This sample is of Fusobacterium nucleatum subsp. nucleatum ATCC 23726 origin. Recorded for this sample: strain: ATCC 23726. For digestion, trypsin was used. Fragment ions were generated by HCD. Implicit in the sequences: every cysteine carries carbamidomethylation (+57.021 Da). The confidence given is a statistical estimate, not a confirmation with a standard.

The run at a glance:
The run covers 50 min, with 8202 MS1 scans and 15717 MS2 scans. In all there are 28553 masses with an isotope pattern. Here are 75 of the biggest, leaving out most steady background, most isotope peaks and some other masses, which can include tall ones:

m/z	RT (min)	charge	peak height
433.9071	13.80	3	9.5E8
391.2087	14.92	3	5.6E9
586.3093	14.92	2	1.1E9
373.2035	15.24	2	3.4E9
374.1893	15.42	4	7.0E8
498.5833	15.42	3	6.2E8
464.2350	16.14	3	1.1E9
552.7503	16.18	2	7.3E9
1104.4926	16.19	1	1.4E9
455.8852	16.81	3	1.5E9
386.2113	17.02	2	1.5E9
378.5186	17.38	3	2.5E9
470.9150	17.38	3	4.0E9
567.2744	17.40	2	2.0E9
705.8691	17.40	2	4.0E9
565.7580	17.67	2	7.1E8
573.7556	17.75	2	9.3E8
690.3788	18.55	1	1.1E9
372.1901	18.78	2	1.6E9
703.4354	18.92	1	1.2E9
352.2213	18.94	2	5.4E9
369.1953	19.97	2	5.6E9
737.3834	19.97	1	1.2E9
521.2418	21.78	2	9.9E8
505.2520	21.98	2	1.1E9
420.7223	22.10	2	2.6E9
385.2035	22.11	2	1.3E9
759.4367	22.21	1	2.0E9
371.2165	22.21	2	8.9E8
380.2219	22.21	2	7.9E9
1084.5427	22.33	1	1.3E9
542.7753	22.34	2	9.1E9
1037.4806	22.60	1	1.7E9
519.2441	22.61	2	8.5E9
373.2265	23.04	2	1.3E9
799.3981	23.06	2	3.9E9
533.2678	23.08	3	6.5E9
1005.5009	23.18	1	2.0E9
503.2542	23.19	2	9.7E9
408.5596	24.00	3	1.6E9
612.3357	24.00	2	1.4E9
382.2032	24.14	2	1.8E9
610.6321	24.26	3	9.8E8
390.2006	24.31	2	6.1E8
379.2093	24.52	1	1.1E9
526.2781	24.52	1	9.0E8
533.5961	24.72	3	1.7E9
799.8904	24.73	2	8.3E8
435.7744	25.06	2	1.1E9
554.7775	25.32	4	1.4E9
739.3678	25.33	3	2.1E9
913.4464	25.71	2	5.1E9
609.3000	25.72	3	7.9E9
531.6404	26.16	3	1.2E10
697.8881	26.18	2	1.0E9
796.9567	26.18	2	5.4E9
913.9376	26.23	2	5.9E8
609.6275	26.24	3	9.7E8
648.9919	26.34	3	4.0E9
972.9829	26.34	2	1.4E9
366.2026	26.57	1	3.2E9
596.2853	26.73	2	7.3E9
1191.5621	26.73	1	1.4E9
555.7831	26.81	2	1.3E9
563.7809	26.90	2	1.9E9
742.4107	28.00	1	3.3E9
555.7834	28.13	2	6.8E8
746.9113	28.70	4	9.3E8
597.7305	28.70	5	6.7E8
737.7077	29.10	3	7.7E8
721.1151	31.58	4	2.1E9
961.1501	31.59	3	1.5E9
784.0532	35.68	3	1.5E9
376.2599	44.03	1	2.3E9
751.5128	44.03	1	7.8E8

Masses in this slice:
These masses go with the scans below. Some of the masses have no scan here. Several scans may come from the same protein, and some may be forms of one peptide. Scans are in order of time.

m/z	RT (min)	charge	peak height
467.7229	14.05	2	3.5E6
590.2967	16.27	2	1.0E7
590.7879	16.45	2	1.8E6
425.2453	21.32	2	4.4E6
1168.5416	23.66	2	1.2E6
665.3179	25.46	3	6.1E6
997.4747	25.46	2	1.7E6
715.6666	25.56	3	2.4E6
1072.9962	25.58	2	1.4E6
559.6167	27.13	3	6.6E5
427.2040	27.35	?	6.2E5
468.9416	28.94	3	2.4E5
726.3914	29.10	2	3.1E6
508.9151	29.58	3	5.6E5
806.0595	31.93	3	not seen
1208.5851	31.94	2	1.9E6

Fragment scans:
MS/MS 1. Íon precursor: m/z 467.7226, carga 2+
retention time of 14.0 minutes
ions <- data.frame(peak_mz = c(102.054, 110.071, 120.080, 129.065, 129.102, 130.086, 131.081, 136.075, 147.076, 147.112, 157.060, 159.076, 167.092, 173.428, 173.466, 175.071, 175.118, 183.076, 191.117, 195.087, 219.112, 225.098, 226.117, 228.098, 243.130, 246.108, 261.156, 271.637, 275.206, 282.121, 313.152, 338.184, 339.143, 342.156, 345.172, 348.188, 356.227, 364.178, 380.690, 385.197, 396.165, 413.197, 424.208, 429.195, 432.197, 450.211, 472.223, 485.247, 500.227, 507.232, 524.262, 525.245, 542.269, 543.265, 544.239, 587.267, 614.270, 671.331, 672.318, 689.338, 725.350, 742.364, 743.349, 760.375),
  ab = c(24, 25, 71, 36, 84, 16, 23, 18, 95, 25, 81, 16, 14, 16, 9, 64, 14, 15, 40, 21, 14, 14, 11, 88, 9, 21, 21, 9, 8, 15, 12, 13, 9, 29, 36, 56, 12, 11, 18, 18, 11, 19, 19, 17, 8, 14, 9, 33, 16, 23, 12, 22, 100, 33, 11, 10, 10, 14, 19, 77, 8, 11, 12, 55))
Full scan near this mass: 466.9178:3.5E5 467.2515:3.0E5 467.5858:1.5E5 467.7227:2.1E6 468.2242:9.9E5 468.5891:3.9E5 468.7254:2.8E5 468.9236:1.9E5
Matches: {"SSAFGHSNK": "99%"}
Source protein: Hep/Hag repeat protein (HMPREF0397_0591, D5RBK6)
Interpreted peaks:
y5	542.27
a2	147.08
b3-H2O	228.10
y1-H2O	129.10
b2-H2O	157.06
y6	689.34
imm F	120.08
b2	175.07
y3	348.19
y7	760.38
internal AF-CO	191.12
y6^2	345.17
y4	485.25
internal FGH	342.16
y1	147.11
imm H	110.07
internal SA-CO	131.08
y5-NH3	525.25
internal GH	195.09
y2	261.16
b3	246.11
y8^2	424.21
y6-NH3	672.32
y7^2	380.69
y1-NH3	130.09
internal SA	159.08
internal GHS	282.12
internal GH-CO	167.09
internal HS	225.10
internal AF	219.11
y6-H2O	671.33
y5-H2O	524.26
y7-NH3	743.35
y7-H2O	742.36
internal GHSN	396.17
y5^2	271.64
y4^2	243.13
internal HSN	339.14

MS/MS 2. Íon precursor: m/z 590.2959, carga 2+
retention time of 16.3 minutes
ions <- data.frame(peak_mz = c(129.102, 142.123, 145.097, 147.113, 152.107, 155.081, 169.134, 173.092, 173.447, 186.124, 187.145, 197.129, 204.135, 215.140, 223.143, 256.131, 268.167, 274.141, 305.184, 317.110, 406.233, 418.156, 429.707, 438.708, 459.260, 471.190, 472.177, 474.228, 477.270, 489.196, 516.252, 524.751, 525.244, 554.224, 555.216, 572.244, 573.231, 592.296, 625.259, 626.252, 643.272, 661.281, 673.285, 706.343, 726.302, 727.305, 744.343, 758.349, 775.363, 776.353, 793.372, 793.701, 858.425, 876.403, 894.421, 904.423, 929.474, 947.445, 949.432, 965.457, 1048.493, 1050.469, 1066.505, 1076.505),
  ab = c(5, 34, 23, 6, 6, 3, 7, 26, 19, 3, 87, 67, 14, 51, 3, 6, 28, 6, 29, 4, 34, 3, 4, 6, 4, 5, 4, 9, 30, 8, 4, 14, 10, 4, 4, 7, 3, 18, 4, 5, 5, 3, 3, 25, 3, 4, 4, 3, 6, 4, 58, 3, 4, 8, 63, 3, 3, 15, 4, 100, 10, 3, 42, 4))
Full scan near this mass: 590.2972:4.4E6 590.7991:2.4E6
Matches: {"ITATSNDATTGK": "99%"}
Source protein: Hep/Hag repeat protein (HMPREF0397_0591, D5RBK6)
Interpreted peaks:
y10	965.46
a2	187.15
b2-H2O	197.13
y9	894.42
y8	793.37
b2	215.14
y11	1066.51
y4	406.23
y5	477.27
y3	305.18
b3-H2O	268.17
internal TA	173.09
y7	706.34
internal TA-CO	145.10
y6	592.30
y10-H2O	947.45
y11-H2O^2	524.75
y2	204.14
y11-NH3^2	525.24
y11-H2O	1048.49
y10-H2O^2	474.23
y9-H2O	876.40
y1	147.11
y9-H2O^2	438.71
y8-H2O	775.36
internal TAT-H2O	256.13
internal TAT	274.14
y1-H2O	129.10
internal SND	317.11
y8-NH3	776.35
y5-H2O	459.26
internal TSND	418.16
internal TA-H2O	155.08
y2-H2O	186.12

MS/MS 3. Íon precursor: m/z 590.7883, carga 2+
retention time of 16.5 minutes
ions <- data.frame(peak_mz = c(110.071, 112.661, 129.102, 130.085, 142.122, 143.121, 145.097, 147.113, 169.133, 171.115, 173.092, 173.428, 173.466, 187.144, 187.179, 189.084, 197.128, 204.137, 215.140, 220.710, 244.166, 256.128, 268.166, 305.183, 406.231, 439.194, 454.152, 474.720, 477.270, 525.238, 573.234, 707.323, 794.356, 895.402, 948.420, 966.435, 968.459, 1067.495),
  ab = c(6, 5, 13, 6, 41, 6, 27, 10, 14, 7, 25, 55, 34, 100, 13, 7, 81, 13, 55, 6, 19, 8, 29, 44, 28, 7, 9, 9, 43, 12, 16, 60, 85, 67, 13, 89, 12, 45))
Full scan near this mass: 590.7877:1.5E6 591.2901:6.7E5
Against scan 2, the neutral mass is about 0.98 Da heavier. Shared peaks include scan 2's b2, y1, y2, y3, y4 and y5. Shifted by that mass: scan 2's y7 to 707.32, y8 to 794.36, y9 to 895.40, y10 to 966.44, y11 to 1067.50.
Matches: {"ITATSN(deam)DATTGK": "95%"}
Source protein: Hep/Hag repeat protein (HMPREF0397_0591, D5RBK6)
Interpreted peaks:
a2	187.14
y10	966.44
y8	794.36
b2-H2O	197.13
y9	895.40
y7	707.32
b2	215.14
y11	1067.50
y3	305.18
y5	477.27
b3-H2O	268.17
y4	406.23
internal TA-CO	145.10
internal TA	173.09
y2	204.14
y1-H2O	129.10
y11-H2O^2	525.24
y1	147.11
y10-H2O^2	474.72
y1-NH3	130.09

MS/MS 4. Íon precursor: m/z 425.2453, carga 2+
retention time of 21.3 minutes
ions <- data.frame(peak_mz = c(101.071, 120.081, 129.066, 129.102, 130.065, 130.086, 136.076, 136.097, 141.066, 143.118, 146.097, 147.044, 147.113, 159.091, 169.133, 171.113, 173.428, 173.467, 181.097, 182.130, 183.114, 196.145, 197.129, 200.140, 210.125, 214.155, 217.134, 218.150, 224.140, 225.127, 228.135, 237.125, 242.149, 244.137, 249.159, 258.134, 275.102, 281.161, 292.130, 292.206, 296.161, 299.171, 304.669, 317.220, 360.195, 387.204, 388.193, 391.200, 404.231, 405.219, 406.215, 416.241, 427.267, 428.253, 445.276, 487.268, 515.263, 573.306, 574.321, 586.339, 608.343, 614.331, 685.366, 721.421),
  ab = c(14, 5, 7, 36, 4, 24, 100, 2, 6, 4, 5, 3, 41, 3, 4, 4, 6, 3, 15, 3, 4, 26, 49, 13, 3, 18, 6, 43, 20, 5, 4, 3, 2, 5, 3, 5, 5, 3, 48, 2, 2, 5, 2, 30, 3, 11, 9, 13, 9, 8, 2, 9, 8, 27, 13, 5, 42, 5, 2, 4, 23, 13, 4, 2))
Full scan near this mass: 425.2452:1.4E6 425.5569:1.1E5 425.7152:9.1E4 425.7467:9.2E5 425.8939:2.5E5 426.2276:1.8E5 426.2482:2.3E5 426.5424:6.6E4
Matches: {"QLYQVAK": "95%"}
Source protein: Hep/Hag repeat protein (HMPREF0397_0591, D5RBK6)
Interpreted peaks:
imm Y	136.08
internal YQ	292.13
y2	218.15
b4-H2O	515.26
y1	147.11
y1-H2O	129.10
y3	317.22
y4-NH3	428.25
y1-NH3	130.09
y5	608.34
b2-H2O	224.14
a2	214.16
a1	101.07
y2-H2O	200.14
b5-H2O	614.33
internal YQV	391.20
y4	445.28
b3-H2O	387.20
p-H2O^2	416.24
b3-NH3	388.19
y4-H2O	427.27
b3	405.22
internal QVA	299.17
b2-NH3	225.13
internal VA-CO	143.12
internal QV	228.14
b6-H2O	685.37
internal VA	171.11
y5-NH3^2	296.16
y6	721.42
b2	242.15
y5^2	304.67

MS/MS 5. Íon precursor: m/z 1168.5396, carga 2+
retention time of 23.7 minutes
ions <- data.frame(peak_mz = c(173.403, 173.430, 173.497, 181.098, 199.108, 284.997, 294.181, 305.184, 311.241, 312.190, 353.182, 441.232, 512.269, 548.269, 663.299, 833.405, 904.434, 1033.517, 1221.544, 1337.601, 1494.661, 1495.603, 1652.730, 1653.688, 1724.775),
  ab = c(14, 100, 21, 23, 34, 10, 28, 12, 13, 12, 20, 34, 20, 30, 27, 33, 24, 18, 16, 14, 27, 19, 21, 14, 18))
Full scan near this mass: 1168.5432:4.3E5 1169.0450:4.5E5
Matches: {"ATPTIEAGTGTDSTEAGIDNEASK": "90%"}
Source protein: Hep/Hag repeat protein (HMPREF0397_0591, D5RBK6)
Interpreted peaks:
y8	833.41
y5	548.27
internal PTI-H2O	294.18
y15	1494.66
y6	663.30
y9	904.43
y17	1652.73
b4-H2O	353.18
y12	1221.54
internal PTI	312.19
y3	305.18

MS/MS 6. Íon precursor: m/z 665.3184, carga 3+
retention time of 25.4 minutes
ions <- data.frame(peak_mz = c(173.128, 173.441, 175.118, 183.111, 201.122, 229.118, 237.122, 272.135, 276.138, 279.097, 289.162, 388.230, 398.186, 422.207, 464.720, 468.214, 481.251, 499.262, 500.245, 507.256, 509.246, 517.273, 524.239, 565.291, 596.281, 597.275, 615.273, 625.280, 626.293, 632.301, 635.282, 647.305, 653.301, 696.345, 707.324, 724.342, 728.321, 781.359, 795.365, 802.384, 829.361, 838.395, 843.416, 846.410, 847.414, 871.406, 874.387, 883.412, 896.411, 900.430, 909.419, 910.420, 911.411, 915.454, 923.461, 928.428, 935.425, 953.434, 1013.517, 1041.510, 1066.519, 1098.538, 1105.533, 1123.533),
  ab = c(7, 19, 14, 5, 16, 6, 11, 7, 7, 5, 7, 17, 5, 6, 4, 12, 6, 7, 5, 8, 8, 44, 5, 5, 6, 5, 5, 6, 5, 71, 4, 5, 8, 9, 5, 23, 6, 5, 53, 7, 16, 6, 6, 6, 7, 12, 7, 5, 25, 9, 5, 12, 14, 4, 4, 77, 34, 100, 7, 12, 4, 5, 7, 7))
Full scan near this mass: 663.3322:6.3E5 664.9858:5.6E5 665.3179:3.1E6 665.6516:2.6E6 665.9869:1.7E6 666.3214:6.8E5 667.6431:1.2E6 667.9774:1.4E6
Matches: {"VTGNHSGAFGIGTYDEVNR": "99%"}
Source protein: Hep/Hag repeat protein (HMPREF0397_0591, D5RBK6)
Interpreted peaks:
y8	953.43
b10	928.43
y5	632.30
y6	795.37
y4	517.27
y8-H2O	935.43
y7	896.41
b8	724.34
y3	388.23
b2	201.12
y1	175.12
b18^2	910.42
y8-H2O^2	468.21
b11	1041.51
b9	871.41
a8	696.35
a10	900.43
b5	509.25
b7	653.30
y2	289.16
y10	1123.53
y10-H2O	1105.53
a2	173.13
y2-NH3	272.14
y4-H2O	499.26
a11	1013.52
b6	596.28
internal EV	229.12
a5	481.25
a9	843.42
b12	1098.54
internal YD	279.10
y6^2	398.19
b2-H2O	183.11
y5-NH3	615.27
y4-NH3	500.25
y9	1066.52
b10^2	464.72

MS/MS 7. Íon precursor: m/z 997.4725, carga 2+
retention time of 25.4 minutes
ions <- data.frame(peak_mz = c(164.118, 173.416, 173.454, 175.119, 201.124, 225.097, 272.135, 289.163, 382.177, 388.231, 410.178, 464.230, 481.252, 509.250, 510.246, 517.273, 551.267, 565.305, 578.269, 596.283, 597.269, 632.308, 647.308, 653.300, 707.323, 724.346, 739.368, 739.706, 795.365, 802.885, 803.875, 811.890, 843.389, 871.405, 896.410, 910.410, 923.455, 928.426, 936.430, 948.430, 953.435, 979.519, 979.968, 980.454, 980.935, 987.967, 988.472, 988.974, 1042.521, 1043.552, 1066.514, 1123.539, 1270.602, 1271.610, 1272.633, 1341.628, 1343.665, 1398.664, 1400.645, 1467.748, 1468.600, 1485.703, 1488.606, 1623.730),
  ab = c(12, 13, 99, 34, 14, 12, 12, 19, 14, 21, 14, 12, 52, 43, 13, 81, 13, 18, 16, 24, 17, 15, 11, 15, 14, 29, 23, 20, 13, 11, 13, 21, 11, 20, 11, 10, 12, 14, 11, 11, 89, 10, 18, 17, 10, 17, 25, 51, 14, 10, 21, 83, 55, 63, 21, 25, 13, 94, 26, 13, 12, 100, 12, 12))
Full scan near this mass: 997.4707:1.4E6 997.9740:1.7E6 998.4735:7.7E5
The same neutral mass as scan 6, in a different charge state and at about the same time. Shared peaks include that scan's y3, y4, y5, y6, y7, y8, y9 and y10.
Matches: {"VTGNHSGAFGIGTYDEVNR": "99%"}
Source protein: Hep/Hag repeat protein (HMPREF0397_0591, D5RBK6)
Interpreted peaks:
y14	1485.70
y13	1398.66
y8	953.44
y10	1123.54
y4	517.27
y11 isotope	1271.61
y11	1270.60
a5	481.25
p-NH3^2	988.97
b5	509.25
y1	175.12
b8	724.35
p-H2O^2	988.47
y12	1341.63
b6	596.28
y15^2	811.89
y9	1066.51
y3	388.23
b9	871.41
y2	289.16
b6-H2O	578.27
y5	632.31
b7	653.30
b10	928.43
b8-NH3	707.32
b2	201.12
internal TGNH	410.18
y6	795.37
b16^2	803.88
y2-NH3	272.14
internal HS	225.10
y15-H2O^2	802.89
y7	896.41
b18^2	910.41

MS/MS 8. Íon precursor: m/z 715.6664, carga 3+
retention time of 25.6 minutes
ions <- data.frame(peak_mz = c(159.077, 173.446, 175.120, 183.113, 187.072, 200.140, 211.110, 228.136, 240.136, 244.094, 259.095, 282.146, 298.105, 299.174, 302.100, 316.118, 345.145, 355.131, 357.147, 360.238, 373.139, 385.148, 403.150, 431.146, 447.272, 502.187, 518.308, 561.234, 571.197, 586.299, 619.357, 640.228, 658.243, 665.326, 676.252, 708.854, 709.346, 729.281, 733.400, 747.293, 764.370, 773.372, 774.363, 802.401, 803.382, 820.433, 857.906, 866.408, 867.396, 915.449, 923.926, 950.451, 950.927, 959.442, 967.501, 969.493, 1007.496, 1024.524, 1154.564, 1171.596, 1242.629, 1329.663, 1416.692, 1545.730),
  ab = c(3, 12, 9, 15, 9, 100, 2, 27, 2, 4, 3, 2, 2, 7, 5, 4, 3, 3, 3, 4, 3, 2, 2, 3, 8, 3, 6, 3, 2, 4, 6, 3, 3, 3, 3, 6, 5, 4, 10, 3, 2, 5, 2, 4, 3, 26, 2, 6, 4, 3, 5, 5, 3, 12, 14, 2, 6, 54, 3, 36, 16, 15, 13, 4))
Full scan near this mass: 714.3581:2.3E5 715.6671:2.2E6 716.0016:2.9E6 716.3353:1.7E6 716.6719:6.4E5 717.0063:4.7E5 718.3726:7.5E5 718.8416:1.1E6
Matches: {"NIADGEESSAFGFSNTASGKR": "99%"}
Source protein: Hep/Hag repeat protein (HMPREF0397_0591, D5RBK6)
Interpreted peaks:
a2	200.14
y10	1024.52
y11	1171.60
b2	228.14
y8	820.43
y12	1242.63
y13	1329.66
y9	967.50
y14	1416.69
y19^2	959.44
y7	733.40
internal AD	187.07
y1	175.12
y4	447.27
b3	299.17
y6	619.36
y10-NH3	1007.50
y17^2	866.41
y14^2	708.85
y5	518.31
y18^2	923.93
internal DGE	302.10
y15^2	773.37
y3	360.24
internal GEE	316.12
y15	1545.73
internal ADG	244.09
y11^2	586.30
internal DGEE	431.15
internal SA	159.08
internal ADGE	373.14
y19-NH3^2	950.93
y11-NH3	1154.56
internal EE	259.10
internal GEE-H2O	298.11
y15-H2O^2	764.37
b3-NH3	282.15
internal GEES	403.15
b2-NH3	211.11

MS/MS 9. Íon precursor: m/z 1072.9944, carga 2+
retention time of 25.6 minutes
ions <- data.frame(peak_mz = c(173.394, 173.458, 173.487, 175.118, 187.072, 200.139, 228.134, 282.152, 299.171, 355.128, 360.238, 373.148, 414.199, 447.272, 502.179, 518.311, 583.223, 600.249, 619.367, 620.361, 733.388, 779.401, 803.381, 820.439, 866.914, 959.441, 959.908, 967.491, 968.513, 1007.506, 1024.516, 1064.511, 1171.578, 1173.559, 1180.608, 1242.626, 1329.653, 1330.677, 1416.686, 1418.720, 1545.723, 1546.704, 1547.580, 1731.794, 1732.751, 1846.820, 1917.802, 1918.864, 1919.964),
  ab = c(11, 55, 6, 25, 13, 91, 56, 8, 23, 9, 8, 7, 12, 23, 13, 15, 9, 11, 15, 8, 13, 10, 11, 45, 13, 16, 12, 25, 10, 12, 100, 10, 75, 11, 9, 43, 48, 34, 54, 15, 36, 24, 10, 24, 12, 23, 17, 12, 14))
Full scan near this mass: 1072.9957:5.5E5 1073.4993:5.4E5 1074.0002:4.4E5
The same neutral mass as scan 8, at another charge and at about the same time. Recurring here: scan 8's y9, y10, y11, y12, y13, y14, y15 and y19^2.
Matches: {"NIADGEESSAFGFSNTASGKR": "99%"}
Source protein: Hep/Hag repeat protein (HMPREF0397_0591, D5RBK6)
Interpreted peaks:
y10	1024.52
a2	200.14
y11	1171.58
b2	228.13
y14	1416.69
y13	1329.65
y8	820.44
y12	1242.63
y15	1545.72
y9	967.49
y1	175.12
y17	1731.79
y18	1846.82
b3	299.17
y4	447.27
y19^2	959.44
y5	518.31
internal AD	187.07
y7	733.39
y10-NH3	1007.51
b4	414.20
y3	360.24

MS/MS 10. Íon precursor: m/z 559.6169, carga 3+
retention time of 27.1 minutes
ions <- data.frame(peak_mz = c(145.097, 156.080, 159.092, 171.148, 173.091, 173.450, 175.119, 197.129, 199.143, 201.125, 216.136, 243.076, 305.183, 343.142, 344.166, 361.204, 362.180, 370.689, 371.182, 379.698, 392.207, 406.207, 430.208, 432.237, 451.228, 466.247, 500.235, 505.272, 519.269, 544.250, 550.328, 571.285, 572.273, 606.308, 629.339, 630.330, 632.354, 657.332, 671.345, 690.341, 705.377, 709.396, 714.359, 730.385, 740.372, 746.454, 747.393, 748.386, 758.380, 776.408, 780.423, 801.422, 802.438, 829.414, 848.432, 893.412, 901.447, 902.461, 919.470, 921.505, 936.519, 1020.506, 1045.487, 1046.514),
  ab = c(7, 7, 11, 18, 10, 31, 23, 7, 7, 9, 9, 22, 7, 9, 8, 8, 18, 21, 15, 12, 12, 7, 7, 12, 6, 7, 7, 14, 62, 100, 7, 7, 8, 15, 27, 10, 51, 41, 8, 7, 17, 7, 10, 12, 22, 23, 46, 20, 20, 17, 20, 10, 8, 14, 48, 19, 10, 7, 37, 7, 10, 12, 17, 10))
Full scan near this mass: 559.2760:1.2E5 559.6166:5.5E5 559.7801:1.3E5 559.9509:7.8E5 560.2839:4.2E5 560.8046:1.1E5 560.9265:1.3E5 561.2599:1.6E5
Matches: {"RDASNLTATDISAWR": "99%"}
Source protein: Hep/Hag repeat protein (HMPREF0397_0591, D5RBK6)
Interpreted peaks:
b5	544.25
y4	519.27
y5	632.35
y7	848.43
y6	747.39
b6	657.33
y8	919.47
a6	629.34
y1	175.12
b7-H2O	740.37
b7-H2O^2	370.69
b7	758.38
b10	1045.49
b7-NH3^2	371.18
b8	829.41
a7	730.39
b7^2	379.70
y3	432.24
y9	1020.51
imm W	159.09
a8	801.42
y8-H2O	901.45
internal TA	173.09
internal IS	201.13
y2	361.20
y2-NH3	344.17
b11-NH3^2	571.29
b4	430.21
b8-H2O^2	406.21
internal TA-CO	145.10
y8-H2O^2	451.23

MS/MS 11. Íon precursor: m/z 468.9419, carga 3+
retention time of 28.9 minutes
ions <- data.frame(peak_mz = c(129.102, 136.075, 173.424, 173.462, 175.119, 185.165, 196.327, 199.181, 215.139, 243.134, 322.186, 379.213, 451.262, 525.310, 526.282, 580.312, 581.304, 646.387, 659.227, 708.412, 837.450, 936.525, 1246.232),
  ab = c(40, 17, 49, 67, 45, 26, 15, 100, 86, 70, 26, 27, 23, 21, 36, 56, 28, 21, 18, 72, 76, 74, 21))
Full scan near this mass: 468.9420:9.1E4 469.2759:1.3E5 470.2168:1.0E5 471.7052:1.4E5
Matches: {"LIELVEKEYLR": "99%"}
Source protein: Large ribosomal subunit protein bL19 (rplS, Q8RG80)
Interpreted peaks:
a2	199.18
internal IE-CO	215.14
y6	837.45
y7	936.53
y5	708.41
internal IE	243.13
y4	580.31
y1	175.12
y9-NH3^2	581.30
y3	451.26
y8^2	525.31
imm Y	136.08

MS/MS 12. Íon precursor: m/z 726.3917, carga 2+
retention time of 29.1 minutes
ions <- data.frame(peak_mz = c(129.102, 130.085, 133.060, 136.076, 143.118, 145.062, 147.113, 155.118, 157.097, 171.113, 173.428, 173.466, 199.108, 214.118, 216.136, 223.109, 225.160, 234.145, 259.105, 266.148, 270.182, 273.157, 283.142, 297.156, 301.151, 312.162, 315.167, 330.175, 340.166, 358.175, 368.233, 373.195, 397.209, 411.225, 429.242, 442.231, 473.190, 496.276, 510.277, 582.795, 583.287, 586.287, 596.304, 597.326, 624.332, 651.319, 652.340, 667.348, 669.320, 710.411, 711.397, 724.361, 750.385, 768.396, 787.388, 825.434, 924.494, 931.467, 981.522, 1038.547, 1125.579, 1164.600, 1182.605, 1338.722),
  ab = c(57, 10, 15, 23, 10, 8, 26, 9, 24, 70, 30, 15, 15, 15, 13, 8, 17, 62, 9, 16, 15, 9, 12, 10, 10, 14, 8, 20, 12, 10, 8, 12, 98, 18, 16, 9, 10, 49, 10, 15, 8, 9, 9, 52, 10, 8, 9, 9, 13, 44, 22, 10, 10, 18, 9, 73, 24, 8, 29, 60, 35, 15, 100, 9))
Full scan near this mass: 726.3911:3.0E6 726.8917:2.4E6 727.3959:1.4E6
Matches: {"LGVGSGGVDLTVYSK": "99%"}
Source protein: Hep/Hag repeat protein (HMPREF0397_0591, D5RBK6)
Interpreted peaks:
y12	1182.61
y3	397.21
y7	825.43
b2	171.11
y2	234.15
y10	1038.55
y1-H2O	129.10
y5	597.33
y4	496.28
y6	710.41
y11	1125.58
y9	981.52
y1	147.11
y8	924.49
internal GV	157.10
imm Y	136.08
internal GVG	214.12
y12-H2O	1164.60
b3	270.18
y12-H2O^2	582.80
y2-H2O	216.14
a2	143.12
b9-H2O	724.36
internal GVGS	301.15
y1-NH3	130.09
internal GSGG	259.11
y12-NH3^2	583.29
internal GS	145.06

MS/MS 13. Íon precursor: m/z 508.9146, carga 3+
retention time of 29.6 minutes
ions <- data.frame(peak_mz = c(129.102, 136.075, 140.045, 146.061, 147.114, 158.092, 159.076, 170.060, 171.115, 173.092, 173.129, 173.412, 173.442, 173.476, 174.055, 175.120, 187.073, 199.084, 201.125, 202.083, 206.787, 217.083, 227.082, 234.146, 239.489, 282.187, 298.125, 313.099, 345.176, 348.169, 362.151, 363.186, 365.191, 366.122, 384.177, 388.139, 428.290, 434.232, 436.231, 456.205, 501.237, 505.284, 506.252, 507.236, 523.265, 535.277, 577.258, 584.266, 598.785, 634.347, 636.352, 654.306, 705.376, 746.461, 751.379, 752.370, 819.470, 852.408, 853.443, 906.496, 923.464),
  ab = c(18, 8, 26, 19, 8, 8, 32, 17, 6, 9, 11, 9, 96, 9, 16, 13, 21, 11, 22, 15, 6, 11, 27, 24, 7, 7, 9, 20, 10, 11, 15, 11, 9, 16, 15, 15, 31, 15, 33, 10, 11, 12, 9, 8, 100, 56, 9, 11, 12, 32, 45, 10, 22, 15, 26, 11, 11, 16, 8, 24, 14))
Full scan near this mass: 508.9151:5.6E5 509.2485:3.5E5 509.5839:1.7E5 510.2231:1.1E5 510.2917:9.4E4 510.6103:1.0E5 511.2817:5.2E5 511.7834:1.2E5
Matches: {"DASNLTATDISAW(kyn)R": "90%"}
Source protein: Hep/Hag repeat protein (HMPREF0397_0591, D5RBK6)
Interpreted peaks:
y4	523.27
y5	636.35
y3	436.23
a2	159.08
y6	751.38
b2	187.07
y7	852.41
b4	388.14
y8	923.46
y1	175.12
y2-NH3	348.17
b5	501.24
b6-H2O	584.27
y2	365.19
y1-NH3	158.09

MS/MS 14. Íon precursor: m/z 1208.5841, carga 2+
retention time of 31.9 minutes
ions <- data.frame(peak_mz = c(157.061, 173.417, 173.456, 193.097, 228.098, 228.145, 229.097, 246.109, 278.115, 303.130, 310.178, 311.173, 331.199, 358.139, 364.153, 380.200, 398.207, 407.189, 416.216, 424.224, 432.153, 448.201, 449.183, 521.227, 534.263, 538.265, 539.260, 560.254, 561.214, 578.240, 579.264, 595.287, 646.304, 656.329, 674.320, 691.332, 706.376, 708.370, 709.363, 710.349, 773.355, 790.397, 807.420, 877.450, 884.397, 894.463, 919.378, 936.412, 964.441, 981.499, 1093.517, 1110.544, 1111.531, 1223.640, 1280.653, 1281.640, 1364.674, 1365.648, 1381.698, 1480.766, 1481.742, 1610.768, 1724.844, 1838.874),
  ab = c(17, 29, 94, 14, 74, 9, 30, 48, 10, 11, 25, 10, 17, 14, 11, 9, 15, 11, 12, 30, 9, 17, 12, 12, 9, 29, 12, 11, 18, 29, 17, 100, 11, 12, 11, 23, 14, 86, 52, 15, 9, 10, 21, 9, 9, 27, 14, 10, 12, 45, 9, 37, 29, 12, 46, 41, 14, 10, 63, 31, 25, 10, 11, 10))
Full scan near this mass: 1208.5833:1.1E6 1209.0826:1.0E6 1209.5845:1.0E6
Matches: {"SSAIGYNNEVTGLESSVLGNNYK": "99%"}
Source protein: Hep/Hag repeat protein (HMPREF0397_0591, D5RBK6)
Interpreted peaks:
y5	595.29
y6	708.37
b3-H2O	228.10
y13	1381.70
b3	246.11
y12	1280.65
y9	981.50
y10	1110.54
y14	1480.77
y3	424.22
y4	538.27
y8	894.46
y2	310.18
b2-H2O	157.06
b5-H2O	398.21
y13-NH3	1364.67
b9-NH3	919.38
internal NNE	358.14
b5	416.22
y11	1223.64
internal GYNN	449.18
y3-NH3	407.19
internal YN	278.12
b9	936.41
y8-NH3	877.45
y10-NH3	1093.52

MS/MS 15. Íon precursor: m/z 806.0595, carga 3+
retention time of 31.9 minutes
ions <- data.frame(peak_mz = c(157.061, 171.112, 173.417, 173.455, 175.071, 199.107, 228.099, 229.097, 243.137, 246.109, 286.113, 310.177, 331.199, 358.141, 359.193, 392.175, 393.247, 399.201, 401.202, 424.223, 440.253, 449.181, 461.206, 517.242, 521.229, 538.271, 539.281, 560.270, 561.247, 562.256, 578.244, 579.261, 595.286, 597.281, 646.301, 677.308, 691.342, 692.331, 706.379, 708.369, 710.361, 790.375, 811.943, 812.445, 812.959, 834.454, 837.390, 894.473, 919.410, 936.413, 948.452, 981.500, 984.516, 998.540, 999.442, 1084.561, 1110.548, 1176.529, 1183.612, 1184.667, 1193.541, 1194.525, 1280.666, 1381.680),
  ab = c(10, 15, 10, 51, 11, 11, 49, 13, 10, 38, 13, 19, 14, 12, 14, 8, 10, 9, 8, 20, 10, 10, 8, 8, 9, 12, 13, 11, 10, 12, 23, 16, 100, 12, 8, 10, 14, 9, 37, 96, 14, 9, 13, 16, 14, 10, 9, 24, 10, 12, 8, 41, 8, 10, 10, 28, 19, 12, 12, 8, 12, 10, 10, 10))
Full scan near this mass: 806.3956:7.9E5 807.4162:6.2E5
Same neutral mass as scan 14, at another charge and at about the same time. Recurring here: scan 14's y4, y5, y6, y8, y9, y10, y12 and y13.
Matches: {"SSAIGYNNEVTGLESSVLGNNYK": "99%"}
Source protein: Hep/Hag repeat protein (HMPREF0397_0591, D5RBK6)
Interpreted peaks:
y5	595.29
y6	708.37
b3-H2O	228.10
y9	981.50
b3	246.11
y8	894.47
y3	424.22
y2	310.18
y10	1110.55
internal IG	171.11
b4	359.19
a4	331.20
y13^2	691.34
b12	1193.54
b9	936.41
y4	538.27
b12-NH3	1176.53
b2	175.07
y13	1381.68
y12	1280.67
internal LE	243.14
b2-H2O	157.06
internal GYNN	449.18
internal LGNN	399.20
y4-NH3	521.23
internal TGLE	401.20

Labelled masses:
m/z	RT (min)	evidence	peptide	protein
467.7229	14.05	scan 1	SSAFGHSNK	Hep/Hag repeat protein (D5RBK6)
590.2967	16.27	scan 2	ITATSNDATTGK	Hep/Hag repeat protein (D5RBK6)
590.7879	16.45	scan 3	ITATSN(deam)DATTGK	Hep/Hag repeat protein (D5RBK6)
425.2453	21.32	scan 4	QLYQVAK	Hep/Hag repeat protein (D5RBK6)
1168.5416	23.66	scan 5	ATPTIEAGTGTDSTEAGIDNEASK	Hep/Hag repeat protein (D5RBK6)
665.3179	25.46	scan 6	VTGNHSGAFGIGTYDEVNR	Hep/Hag repeat protein (D5RBK6)
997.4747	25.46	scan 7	VTGNHSGAFGIGTYDEVNR	Hep/Hag repeat protein (D5RBK6)
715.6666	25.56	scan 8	NIADGEESSAFGFSNTASGKR	Hep/Hag repeat protein (D5RBK6)
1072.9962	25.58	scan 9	NIADGEESSAFGFSNTASGKR	Hep/Hag repeat protein (D5RBK6)
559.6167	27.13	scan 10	RDASNLTATDISAWR	Hep/Hag repeat protein (D5RBK6)
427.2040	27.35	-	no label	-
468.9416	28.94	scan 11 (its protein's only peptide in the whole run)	LIELVEKEYLR	rplS (rests on one peptide)
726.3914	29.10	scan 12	LGVGSGGVDLTVYSK	Hep/Hag repeat protein (D5RBK6)
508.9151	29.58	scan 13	DASNLTATDISAW(kyn)R	Hep/Hag repeat protein (D5RBK6)
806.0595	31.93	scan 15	SSAIGYNNEVTGLESSVLGNNYK	Hep/Hag repeat protein (D5RBK6)
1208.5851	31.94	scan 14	SSAIGYNNEVTGLESSVLGNNYK	Hep/Hag repeat protein (D5RBK6)

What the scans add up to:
- Scans 1, 2, 3, 4, 5, 6, 7, 8, 9, 10, 12, 13, 14 and 15: 10 peptides of Hep/Hag repeat protein (HMPREF0397_0591, D5RBK6). These scans cover residues 40-63, 73-102, 108-149, 231-249 and 264-293 of its 617 residues.